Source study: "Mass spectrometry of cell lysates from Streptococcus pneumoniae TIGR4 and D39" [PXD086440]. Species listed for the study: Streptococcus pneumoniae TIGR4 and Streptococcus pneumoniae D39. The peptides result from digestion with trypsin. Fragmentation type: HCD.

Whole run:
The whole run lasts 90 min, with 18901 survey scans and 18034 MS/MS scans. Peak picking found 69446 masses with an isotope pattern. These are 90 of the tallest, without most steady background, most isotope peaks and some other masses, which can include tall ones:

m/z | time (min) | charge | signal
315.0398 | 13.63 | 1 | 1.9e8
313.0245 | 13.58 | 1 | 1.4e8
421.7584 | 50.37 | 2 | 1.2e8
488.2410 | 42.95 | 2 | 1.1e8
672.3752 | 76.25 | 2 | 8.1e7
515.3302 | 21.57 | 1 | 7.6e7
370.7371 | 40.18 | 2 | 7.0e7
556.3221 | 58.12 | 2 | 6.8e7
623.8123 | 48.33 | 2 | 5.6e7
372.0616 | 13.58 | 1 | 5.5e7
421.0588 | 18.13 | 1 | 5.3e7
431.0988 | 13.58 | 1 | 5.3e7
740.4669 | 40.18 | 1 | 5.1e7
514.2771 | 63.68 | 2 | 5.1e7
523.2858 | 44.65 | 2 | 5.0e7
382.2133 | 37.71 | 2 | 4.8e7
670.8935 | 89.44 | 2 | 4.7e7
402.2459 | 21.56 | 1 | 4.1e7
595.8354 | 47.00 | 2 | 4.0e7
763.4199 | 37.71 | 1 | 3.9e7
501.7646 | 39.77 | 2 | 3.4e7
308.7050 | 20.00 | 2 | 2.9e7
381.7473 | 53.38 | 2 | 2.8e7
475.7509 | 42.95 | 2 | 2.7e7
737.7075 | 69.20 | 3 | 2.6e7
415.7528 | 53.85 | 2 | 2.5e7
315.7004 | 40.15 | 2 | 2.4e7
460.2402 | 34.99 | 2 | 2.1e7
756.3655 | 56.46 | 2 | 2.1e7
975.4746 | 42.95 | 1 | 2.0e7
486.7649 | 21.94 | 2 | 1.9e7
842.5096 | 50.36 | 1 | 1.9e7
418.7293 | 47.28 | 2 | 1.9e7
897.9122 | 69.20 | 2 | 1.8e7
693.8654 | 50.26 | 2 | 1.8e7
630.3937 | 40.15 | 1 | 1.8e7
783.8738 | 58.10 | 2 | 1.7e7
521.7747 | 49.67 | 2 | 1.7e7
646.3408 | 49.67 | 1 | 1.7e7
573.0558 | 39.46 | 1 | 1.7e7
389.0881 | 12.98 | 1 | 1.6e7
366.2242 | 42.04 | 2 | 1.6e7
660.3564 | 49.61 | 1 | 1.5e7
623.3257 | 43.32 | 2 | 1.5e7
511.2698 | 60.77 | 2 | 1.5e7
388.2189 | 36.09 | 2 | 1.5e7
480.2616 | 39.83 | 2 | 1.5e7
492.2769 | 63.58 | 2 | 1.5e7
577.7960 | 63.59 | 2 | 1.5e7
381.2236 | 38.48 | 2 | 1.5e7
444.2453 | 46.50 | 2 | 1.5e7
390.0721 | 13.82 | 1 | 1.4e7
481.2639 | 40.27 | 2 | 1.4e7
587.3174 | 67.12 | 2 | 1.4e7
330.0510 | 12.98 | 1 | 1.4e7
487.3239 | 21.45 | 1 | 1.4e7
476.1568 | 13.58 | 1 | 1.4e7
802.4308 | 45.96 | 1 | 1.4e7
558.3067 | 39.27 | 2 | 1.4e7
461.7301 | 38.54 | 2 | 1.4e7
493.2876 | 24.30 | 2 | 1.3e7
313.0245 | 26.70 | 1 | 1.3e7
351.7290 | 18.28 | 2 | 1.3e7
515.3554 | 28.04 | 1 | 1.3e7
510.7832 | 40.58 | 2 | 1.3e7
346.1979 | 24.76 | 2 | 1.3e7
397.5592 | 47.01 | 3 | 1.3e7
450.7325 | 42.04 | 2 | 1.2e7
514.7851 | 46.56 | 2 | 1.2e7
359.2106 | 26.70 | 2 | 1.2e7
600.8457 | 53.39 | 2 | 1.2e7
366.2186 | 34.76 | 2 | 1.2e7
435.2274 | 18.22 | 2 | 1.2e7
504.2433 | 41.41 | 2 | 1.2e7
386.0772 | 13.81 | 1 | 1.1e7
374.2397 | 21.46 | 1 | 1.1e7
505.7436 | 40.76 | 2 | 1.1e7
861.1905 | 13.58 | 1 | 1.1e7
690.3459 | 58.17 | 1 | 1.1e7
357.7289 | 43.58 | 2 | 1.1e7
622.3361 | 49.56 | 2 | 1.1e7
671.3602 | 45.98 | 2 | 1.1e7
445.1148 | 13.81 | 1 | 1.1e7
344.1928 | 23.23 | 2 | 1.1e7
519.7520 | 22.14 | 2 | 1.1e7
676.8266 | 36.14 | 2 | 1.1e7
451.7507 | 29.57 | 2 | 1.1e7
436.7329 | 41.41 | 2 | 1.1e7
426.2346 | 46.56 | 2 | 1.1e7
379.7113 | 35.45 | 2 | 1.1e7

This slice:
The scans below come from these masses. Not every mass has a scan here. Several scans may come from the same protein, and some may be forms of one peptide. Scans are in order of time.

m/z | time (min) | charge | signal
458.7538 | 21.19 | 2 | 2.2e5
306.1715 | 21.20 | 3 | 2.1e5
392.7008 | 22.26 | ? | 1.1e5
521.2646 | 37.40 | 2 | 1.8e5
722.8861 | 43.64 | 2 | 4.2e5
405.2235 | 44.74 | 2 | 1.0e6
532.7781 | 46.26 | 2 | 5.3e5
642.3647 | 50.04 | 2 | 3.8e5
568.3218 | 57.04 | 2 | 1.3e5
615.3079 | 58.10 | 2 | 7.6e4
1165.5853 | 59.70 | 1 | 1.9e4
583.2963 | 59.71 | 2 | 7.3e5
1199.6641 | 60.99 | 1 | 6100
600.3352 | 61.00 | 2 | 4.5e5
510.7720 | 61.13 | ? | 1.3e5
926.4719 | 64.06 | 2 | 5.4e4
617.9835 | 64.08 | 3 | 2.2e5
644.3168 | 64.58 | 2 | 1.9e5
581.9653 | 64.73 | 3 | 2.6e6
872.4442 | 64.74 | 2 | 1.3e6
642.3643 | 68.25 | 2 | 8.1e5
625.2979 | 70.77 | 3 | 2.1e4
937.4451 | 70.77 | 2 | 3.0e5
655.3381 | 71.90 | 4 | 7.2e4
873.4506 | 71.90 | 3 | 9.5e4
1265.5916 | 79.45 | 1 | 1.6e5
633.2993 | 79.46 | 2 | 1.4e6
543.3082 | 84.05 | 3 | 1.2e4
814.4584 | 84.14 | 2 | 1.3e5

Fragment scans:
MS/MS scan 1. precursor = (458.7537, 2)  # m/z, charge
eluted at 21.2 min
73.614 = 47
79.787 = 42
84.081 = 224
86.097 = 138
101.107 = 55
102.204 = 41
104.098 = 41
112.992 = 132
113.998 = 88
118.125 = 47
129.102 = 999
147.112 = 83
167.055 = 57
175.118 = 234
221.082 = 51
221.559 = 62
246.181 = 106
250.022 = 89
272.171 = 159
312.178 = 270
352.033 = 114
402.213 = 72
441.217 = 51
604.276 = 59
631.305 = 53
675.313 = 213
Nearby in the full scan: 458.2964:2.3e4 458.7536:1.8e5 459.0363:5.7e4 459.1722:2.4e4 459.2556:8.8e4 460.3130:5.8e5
Labelled peaks: 175.118 [y1], 312.178 [y2], 441.217 [y3], 604.276 [y4], 675.313 [y5], 402.213 [y6^2+], 84.081 [K-17 immonium], 86.097 [L/I immonium], 101.107 [K immonium]
Top hit: LKAYEHR
Conf.: very high, 99%
From: Small ribosomal subunit protein uS10 (rpsJ, Q04MN7)

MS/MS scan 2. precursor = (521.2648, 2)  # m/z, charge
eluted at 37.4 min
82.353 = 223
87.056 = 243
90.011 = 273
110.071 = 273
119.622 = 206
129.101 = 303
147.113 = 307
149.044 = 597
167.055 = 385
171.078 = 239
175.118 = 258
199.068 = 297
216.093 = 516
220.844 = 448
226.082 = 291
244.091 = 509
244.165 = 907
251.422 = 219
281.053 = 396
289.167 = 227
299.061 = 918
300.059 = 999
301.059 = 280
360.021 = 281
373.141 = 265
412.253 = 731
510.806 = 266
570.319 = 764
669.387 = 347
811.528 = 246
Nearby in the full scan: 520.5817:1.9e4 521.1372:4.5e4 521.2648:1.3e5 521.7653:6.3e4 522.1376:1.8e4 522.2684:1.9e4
Labelled peaks: 147.113 [y1], 244.165 [y2], 412.253 [y4], 570.319 [y6], 669.387 [y7], 244.091 [b2], 373.141 [b3], 129.101 [y1-18], 226.082 [b2-18], 87.056 [a1], 216.093 [a2]
Top hit: NEEVSAPAPK
Conf.: very high, 99%
From: Cystathionine gamma-synthase (SPD_1350, A0A0H2ZMG8)

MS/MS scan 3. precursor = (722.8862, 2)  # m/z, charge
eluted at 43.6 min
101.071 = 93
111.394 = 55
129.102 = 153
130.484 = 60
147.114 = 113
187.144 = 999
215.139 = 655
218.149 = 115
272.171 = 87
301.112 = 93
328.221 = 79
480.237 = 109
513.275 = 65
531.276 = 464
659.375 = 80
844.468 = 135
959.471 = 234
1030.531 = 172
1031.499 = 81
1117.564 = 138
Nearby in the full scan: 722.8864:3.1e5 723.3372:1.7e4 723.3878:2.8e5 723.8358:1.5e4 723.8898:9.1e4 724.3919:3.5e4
Labelled peaks: 147.114 [y1], 218.149 [y2], 531.276 [y5], 659.375 [y6], 844.468 [y8], 959.471 [y9], 480.237 [y9^2+], 1030.531 [y10], 1117.564 [y11], 215.139 [b2], 328.221 [b3], 129.102 [y1-18], 513.275 [y5-18], 187.144 [a2], 301.112 [int. N(deam)GQ], 101.071 [Q immonium]
Top hit: TLLSAN(deam)GQKPSEAK
Conf.: moderate, 80%
Runners-up: TLLSANGQ(deam)KPSEAK (very low, 15%)
Positional isomers that this scan does not fully resolve.
From: UPF0154 protein SPD_1662 (SPD_1662, Q04IS6)

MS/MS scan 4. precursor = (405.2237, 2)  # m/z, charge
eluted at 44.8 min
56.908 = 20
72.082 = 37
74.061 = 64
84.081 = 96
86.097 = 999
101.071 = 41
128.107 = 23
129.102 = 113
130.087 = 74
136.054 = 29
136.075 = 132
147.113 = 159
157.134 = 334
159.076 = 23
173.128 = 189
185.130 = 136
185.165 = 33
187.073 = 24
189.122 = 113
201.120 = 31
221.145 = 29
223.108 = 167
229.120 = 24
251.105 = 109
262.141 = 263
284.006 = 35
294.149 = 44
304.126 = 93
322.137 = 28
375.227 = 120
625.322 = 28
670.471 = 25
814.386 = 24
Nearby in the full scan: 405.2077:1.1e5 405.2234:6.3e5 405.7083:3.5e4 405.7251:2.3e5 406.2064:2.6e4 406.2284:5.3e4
Labelled peaks: nothing assigned
Top hit: no peptide assigned

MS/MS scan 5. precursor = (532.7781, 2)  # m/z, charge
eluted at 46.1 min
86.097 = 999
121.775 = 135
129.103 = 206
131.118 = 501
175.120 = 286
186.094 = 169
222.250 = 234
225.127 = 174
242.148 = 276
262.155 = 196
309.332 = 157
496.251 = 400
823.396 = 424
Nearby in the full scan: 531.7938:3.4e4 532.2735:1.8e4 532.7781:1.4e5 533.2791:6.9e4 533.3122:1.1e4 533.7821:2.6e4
Labelled peaks: 175.120 [y1], 262.155 [y2], 496.251 [y4], 823.396 [y7], 242.148 [b2], 225.127 [b2-17], 86.097 [L/I immonium]
Top hit: LQNNVSFSR
Conf.: very high, 99%
From: Cps2M (cps2M, Q9ZIH5)

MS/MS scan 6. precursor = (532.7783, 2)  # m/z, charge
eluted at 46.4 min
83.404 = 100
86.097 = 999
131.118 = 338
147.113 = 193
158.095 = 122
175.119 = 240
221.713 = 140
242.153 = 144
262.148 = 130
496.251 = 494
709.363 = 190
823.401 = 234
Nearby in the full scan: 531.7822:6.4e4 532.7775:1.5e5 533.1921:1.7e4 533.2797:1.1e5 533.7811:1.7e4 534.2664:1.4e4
The same precursor as scan 5 and at about the same time. The peaks in common include scan 5's b2, y1, y2, y4 and y7.
Labelled peaks: 175.119 [y1], 262.148 [y2], 496.251 [y4], 709.363 [y6], 823.401 [y7], 242.153 [b2], 158.095 [y1-17], 86.097 [L/I immonium]
Top hit: LQNNVSFSR
Conf.: very high, 99%
From: Cps2M (cps2M, Q9ZIH5)

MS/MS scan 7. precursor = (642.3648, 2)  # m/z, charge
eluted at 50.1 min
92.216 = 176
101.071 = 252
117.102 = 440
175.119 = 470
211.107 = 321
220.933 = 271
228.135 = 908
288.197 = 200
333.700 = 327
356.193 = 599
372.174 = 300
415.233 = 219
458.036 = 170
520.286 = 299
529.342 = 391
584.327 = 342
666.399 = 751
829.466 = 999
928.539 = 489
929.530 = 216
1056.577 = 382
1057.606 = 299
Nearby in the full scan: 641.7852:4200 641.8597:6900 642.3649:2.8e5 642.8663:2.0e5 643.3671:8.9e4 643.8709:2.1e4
Labelled peaks: 175.119 [y1], 529.342 [y4], 666.399 [y5], 333.700 [y5^2+], 829.466 [y6], 415.233 [y6^2+], 928.539 [y7], 1056.577 [y8], 228.135 [b2], 356.193 [b3], 520.286 [y8-17^2+], 584.327 [y9-17^2+], 211.107 [b2-17], 101.071 [Q immonium]
Top hit: VQQVYHQIIR
Conf.: very high, 99%
From: UPF0154 protein SPD_1662 (SPD_1662, Q04IS6)

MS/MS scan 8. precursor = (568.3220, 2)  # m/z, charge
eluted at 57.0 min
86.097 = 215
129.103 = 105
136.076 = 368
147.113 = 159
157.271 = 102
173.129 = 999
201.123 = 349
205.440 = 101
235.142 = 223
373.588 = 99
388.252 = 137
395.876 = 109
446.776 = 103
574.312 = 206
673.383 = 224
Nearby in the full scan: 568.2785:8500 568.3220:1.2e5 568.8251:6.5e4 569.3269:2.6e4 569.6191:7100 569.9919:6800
Labelled peaks: 147.113 [y1], 388.252 [y4], 574.312 [y6], 673.383 [y7], 201.123 [b2], 129.103 [y1-18], 173.129 [a2], 86.097 [L/I immonium], 136.076 [Y immonium]
Top hit: TVYVVGEAGLK
Conf.: very high, 99%
From: Hydrolase, haloacid dehalogenase-like family protein (SPD_1238, A0A0H2ZP43)

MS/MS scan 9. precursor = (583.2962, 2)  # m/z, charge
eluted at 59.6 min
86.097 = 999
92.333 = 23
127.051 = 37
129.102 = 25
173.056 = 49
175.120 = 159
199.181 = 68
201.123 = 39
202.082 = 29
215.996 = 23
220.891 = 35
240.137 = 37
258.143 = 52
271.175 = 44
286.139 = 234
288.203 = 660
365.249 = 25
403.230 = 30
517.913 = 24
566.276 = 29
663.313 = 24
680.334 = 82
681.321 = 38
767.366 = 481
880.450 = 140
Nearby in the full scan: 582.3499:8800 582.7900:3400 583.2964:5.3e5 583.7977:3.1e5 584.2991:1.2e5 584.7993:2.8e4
Labelled peaks: 175.120 [y1], 288.203 [y2], 403.230 [y3], 680.334 [y5], 767.366 [y6], 880.450 [y7], 173.056 [b2], 286.139 [b3], 271.175 [y2-17], 663.313 [y5-17], 258.143 [a3], 201.123 [int. IS], 202.082 [int. SN], 86.097 [L/I immonium]
Top hit: GDIISNYDIR
Conf.: very high, 99%
From: S-ribosylhomocysteine lyase (luxS, Q04MC2)

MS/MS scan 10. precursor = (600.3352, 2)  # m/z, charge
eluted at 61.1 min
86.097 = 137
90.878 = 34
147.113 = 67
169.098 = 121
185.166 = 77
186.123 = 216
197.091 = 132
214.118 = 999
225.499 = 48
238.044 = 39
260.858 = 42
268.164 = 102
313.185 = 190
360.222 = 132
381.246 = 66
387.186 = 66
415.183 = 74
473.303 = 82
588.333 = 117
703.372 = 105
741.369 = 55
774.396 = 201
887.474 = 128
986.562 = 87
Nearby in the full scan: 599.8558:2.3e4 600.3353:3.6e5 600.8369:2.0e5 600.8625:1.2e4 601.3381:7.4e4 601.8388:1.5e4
Labelled peaks: 147.113 [y1], 360.222 [y3], 473.303 [y4], 588.333 [y5], 703.372 [y6], 774.396 [y7], 887.474 [y8], 986.562 [y9], 214.118 [b2], 313.185 [b3], 197.091 [b2-17], 186.123 [a2], 415.183 [int. LADD], 86.097 [L/I immonium]
Top hit: VNVLADDINVK
Conf.: very high, 99%
From: Methyl-accepting chemotaxis family domain protein (SPD_1242, A0A0H2ZLW8)

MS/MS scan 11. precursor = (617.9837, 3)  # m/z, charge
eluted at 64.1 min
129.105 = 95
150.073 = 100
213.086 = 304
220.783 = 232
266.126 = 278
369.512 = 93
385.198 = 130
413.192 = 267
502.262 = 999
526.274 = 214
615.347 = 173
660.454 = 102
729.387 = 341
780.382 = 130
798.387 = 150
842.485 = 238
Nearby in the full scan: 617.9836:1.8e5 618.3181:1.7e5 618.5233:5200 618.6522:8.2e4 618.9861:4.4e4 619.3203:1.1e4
Labelled peaks: 502.262 [y4], 615.347 [y5], 729.387 [y6], 842.485 [y7], 266.126 [b3], 413.192 [b4], 526.274 [b5], 798.387 [b8], 780.382 [b8-18], 385.198 [a4], 213.086 [int. PD]
Top hit: GAHFIGTNPDLNIPTER
Conf.: very high, 99%
From: Hydrolase, haloacid dehalogenase-like family protein (SPD_1238, A0A0H2ZP43)

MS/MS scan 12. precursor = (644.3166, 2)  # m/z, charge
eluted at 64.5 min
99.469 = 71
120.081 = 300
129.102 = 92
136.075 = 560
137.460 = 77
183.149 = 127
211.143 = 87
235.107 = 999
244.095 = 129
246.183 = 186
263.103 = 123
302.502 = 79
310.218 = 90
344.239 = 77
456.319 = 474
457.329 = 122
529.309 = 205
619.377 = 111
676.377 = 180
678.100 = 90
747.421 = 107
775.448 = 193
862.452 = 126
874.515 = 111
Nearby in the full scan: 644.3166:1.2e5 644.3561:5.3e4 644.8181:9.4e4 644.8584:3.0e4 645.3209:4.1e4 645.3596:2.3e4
Labelled peaks: 246.183 [y2], 456.319 [y4], 619.377 [y5], 862.452 [y7], 263.103 [b2], 129.102 [y1-18], 235.107 [a2], 183.149 [int. PI-28], 211.143 [int. PI], 244.095 [int. DQ], 120.081 [F immonium], 136.075 [Y immonium]
Top hit: DFYDQYPIVK
Conf.: very high, 99%
From: Malonyl CoA-acyl carrier protein transacylase (fabD, A0A0H2ZQZ1)

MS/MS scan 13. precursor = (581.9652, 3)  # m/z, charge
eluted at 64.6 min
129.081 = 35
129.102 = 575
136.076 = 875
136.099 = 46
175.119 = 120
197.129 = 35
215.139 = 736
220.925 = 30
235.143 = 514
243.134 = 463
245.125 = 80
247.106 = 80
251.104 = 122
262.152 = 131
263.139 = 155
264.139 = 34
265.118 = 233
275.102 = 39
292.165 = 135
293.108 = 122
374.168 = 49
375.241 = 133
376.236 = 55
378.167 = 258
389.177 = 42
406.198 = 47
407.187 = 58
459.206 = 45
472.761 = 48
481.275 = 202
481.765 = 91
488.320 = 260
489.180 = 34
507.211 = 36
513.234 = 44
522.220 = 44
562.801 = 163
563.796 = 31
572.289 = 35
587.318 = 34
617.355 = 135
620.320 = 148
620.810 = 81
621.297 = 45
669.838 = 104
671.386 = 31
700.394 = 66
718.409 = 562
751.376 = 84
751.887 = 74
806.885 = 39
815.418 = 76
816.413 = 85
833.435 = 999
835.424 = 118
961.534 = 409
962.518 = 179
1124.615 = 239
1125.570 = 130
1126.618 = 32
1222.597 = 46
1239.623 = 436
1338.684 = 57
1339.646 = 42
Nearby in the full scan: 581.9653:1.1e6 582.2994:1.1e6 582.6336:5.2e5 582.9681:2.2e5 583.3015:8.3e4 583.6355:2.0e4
Labelled peaks: 175.119 [y1], 262.152 [y2], 375.241 [y3], 488.320 [y4], 617.355 [y5], 718.409 [y6], 833.435 [y7], 961.534 [y8], 481.275 [y8^2+], 562.801 [y9^2+], 1239.623 [y10], 620.320 [y10^2+], 1338.684 [y11], 669.838 [y11^2+], 751.376 [y12^2+], 243.134 [b2], 406.198 [b3], 245.125 [y2-17], 700.394 [y6-18], 815.418 [y7-18], 816.413 [y7-17], 472.761 [y8-17^2+], 1222.597 [y10-17], 806.885 [y13-18^2+], 215.139 [a2], 235.143 [int. YV-28], 263.139 [int. YV], 292.165 [int. YK], 378.167 [int. YVD], 459.206 [int. DTEL], 507.211 [int. EYVD], 522.220 [int. DYKD], 136.076 [Y immonium]
Top hit: IEYVDYKDTELLSR
Conf.: very high, 99%
From: Small ribosomal subunit protein bS18 (rpsR, Q04JL0)

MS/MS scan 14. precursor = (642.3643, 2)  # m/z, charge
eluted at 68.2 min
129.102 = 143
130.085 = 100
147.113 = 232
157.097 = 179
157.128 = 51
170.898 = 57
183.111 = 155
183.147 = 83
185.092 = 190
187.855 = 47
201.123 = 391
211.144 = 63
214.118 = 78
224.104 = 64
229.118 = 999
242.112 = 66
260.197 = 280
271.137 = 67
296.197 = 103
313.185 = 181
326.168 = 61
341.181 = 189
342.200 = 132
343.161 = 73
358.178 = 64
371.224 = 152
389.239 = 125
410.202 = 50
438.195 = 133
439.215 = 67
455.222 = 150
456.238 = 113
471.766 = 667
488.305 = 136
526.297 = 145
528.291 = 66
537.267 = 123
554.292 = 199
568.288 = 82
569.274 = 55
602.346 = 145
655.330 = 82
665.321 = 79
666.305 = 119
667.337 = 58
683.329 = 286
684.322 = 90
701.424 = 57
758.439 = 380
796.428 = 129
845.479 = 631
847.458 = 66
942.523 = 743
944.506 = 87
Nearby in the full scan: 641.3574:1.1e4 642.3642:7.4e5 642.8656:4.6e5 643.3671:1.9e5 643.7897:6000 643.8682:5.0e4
Labelled peaks: 147.113 [y1], 260.197 [y2], 389.239 [y3], 488.305 [y4], 602.346 [y5], 701.424 [y6], 758.439 [y7], 845.479 [y8], 942.523 [y9], 471.766 [y9^2+], 229.118 [b2], 342.200 [b3], 796.428 [b8], 129.102 [y1-18], 130.085 [y1-17], 371.224 [y3-18], 201.123 [a2], 157.097 [int. GV], 183.147 [int. LP-28], 185.092 [int. PS], 211.144 [int. LP], 214.118 [int. VN], 224.104 [int. PSG-18], 242.112 [int. PSG], 313.185 [int. VNV], 326.168 [int. DLP], 341.181 [int. PSGV], 343.161 [int. NVE], 455.222 [int. PSGVN], 554.292 [int. PSGVNV]
Top hit: LDLPSGVNVEIK
Conf.: very high, 99%
From: Small ribosomal subunit protein uS10 (rpsJ, Q04MN7)

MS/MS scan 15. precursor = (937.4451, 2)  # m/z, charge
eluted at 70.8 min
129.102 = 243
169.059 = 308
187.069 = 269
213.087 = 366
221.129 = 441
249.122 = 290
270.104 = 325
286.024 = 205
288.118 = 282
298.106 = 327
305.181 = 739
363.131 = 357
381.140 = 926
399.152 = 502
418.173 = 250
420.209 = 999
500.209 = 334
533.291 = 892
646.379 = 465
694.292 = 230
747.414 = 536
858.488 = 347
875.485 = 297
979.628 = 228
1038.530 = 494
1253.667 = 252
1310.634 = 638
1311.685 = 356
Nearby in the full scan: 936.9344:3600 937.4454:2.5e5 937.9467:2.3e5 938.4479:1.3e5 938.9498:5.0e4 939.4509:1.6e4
Labelled peaks: 305.181 [y3], 420.209 [y4], 533.291 [y5], 646.379 [y6], 747.414 [y7], 875.485 [y8], 1038.530 [y9], 1310.634 [y12], 187.069 [b2], 129.102 [y1-18], 169.059 [b2-18], 298.106 [b3-18], 399.152 [b4-18], 288.118 [a3], 221.129 [int. TF-28], 249.122 [int. TF]
Top hit: EGETFGNTYQTIIDASK
Conf.: very high, 99%
From: Cps2M (cps2M, Q9ZIH5)

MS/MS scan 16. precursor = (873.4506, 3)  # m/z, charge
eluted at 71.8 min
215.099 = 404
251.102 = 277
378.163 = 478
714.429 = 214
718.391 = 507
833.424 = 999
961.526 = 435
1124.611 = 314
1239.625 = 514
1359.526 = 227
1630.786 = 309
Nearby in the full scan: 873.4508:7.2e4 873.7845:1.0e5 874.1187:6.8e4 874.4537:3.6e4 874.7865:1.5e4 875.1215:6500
Against scan 13, this peptide measures about 874.46 Da heavier. Shared peaks include scan 13's y7, y8 and y10.
Labelled peaks: 718.391 [y6], 833.424 [y7], 961.526 [y8], 1124.611 [y9], 1239.625 [y10], 1630.786 [y13], 215.099 [b2], 378.163 [b3]
Top hit: VDYIAANKIEYVDYKDTELLSR
Conf.: high, 90%
From: Small ribosomal subunit protein bS18 (rpsR, Q04JL0)

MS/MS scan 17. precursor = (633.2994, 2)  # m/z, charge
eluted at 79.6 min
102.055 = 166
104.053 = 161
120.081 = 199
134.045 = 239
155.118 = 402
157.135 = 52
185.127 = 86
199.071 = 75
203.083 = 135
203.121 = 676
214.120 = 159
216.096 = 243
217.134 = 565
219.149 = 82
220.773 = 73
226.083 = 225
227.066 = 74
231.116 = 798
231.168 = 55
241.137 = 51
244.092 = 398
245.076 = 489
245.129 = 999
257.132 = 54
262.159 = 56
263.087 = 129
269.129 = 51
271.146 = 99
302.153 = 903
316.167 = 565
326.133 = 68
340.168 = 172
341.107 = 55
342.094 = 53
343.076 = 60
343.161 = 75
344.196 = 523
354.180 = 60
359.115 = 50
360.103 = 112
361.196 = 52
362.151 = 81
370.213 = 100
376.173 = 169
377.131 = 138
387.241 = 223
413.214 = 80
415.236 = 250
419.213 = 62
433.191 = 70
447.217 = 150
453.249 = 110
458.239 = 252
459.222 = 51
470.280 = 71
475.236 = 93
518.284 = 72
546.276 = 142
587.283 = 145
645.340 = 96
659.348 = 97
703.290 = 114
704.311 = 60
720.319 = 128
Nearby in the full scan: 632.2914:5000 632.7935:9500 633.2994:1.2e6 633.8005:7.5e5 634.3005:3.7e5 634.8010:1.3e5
Labelled peaks: 134.045 [y1], 263.087 [y2], 377.131 [y3], 720.319 [y6], 231.116 [b2], 302.153 [b3], 415.236 [b4], 546.276 [b5], 245.076 [y2-18], 359.115 [y3-18], 360.103 [y3-17], 703.290 [y6-17], 203.121 [a2], 387.241 [a4], 518.284 [a5], 316.167 [int. MAL], 343.161 [int. VNE], 344.196 [int. PFV], 458.239 [int. PFVN], 475.236 [int. MPFV], 587.283 [int. PFVNE], 102.055 [E immonium], 104.053 [M immonium], 120.081 [F immonium]
Top hit: VMALMPFVNED
Conf.: very high, 99%
From: Small ribosomal subunit protein bS18 (rpsR, Q04JL0)

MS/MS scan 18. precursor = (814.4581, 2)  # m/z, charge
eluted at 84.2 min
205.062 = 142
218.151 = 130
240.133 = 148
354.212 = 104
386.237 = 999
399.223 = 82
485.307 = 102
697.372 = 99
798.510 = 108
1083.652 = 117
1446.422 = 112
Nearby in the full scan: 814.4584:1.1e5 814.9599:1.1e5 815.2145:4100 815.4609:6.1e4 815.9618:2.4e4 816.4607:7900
Labelled peaks: 218.151 [y2], 386.237 [y4], 485.307 [y5], 798.510 [y8], 1083.652 [y11], 205.062 [int. GM(ox)], 240.133 [int. PAA], 399.223 [int. DGLL]
Top hit: AGIGM(ox)VDGLLSLVPAAK
Conf.: high, 90%
From: Uracil phosphoribosyltransferase (upp, Q8DQI3)

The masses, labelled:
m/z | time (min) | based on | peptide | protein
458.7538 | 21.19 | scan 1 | LKAYEHR | rpsJ
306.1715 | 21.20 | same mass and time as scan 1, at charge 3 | LKAYEHR | rpsJ
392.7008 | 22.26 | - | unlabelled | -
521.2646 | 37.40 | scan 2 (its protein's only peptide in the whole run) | NEEVSAPAPK | Cystathionine gamma-synthase (A0A0H2ZMG8) (rests on one peptide)
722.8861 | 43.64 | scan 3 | TLLSAN(deam)GQKPSEAK (site uncertain) | SPD_1662
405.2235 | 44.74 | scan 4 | unlabelled | -
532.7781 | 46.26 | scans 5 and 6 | LQNNVSFSR | cps2M
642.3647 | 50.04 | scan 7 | VQQVYHQIIR | SPD_1662
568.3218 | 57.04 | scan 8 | TVYVVGEAGLK | Hydrolase, haloacid dehalogenase-like family protein (A0A0H2ZP43)
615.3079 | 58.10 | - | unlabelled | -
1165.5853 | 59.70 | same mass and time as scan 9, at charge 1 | GDIISNYDIR | luxS
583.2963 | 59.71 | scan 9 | GDIISNYDIR | luxS
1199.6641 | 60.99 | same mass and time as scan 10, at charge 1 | VNVLADDINVK | Methyl-accepting chemotaxis family domain protein (A0A0H2ZLW8)
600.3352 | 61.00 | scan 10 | VNVLADDINVK | Methyl-accepting chemotaxis family domain protein (A0A0H2ZLW8)
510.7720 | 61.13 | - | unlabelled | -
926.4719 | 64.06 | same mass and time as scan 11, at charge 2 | GAHFIGTNPDLNIPTER | Hydrolase, haloacid dehalogenase-like family protein (A0A0H2ZP43)
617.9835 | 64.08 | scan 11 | GAHFIGTNPDLNIPTER | Hydrolase, haloacid dehalogenase-like family protein (A0A0H2ZP43)
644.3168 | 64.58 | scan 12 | DFYDQYPIVK | fabD
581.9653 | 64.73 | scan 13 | IEYVDYKDTELLSR | rpsR
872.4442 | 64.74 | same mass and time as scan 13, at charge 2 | IEYVDYKDTELLSR | rpsR
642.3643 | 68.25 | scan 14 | LDLPSGVNVEIK | rpsJ
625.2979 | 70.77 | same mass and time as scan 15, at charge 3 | EGETFGNTYQTIIDASK | cps2M
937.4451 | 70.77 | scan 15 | EGETFGNTYQTIIDASK | cps2M
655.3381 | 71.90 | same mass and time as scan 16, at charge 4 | VDYIAANKIEYVDYKDTELLSR | rpsR
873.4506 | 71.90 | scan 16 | VDYIAANKIEYVDYKDTELLSR | rpsR
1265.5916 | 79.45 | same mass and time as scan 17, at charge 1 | VMALMPFVNED | rpsR
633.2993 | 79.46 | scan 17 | VMALMPFVNED | rpsR
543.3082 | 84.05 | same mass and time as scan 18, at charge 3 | AGIGM(ox)VDGLLSLVPAAK | upp
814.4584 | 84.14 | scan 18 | AGIGM(ox)VDGLLSLVPAAK | upp

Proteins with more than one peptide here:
- Scans 1 and 14: 2 peptides of Small ribosomal subunit protein uS10 (rpsJ, Q04MN7). These scans cover residues 10-16 and 90-101 of its 102 residues.
- Scans 3 and 7: 2 peptides of UPF0154 protein SPD_1662 (SPD_1662, Q04IS6). These scans cover residues 46-69 of its 82 residues.
- Scans 5, 6 and 15: 2 peptides of Cps2M (cps2M, Q9ZIH5). These scans cover residues 60-68 and 101-117 of its 197 residues.
- Scans 8 and 11: 2 peptides of Hydrolase, haloacid dehalogenase-like family protein (SPD_1238, A0A0H2ZP43). These scans cover residues 88-98 and 139-155 of its 257 residues.
- Scans 13, 16 and 17: 3 peptides of Small ribosomal subunit protein bS18 (rpsR, Q04JL0). These scans cover residues 15-36 and 69-79 of its 79 residues.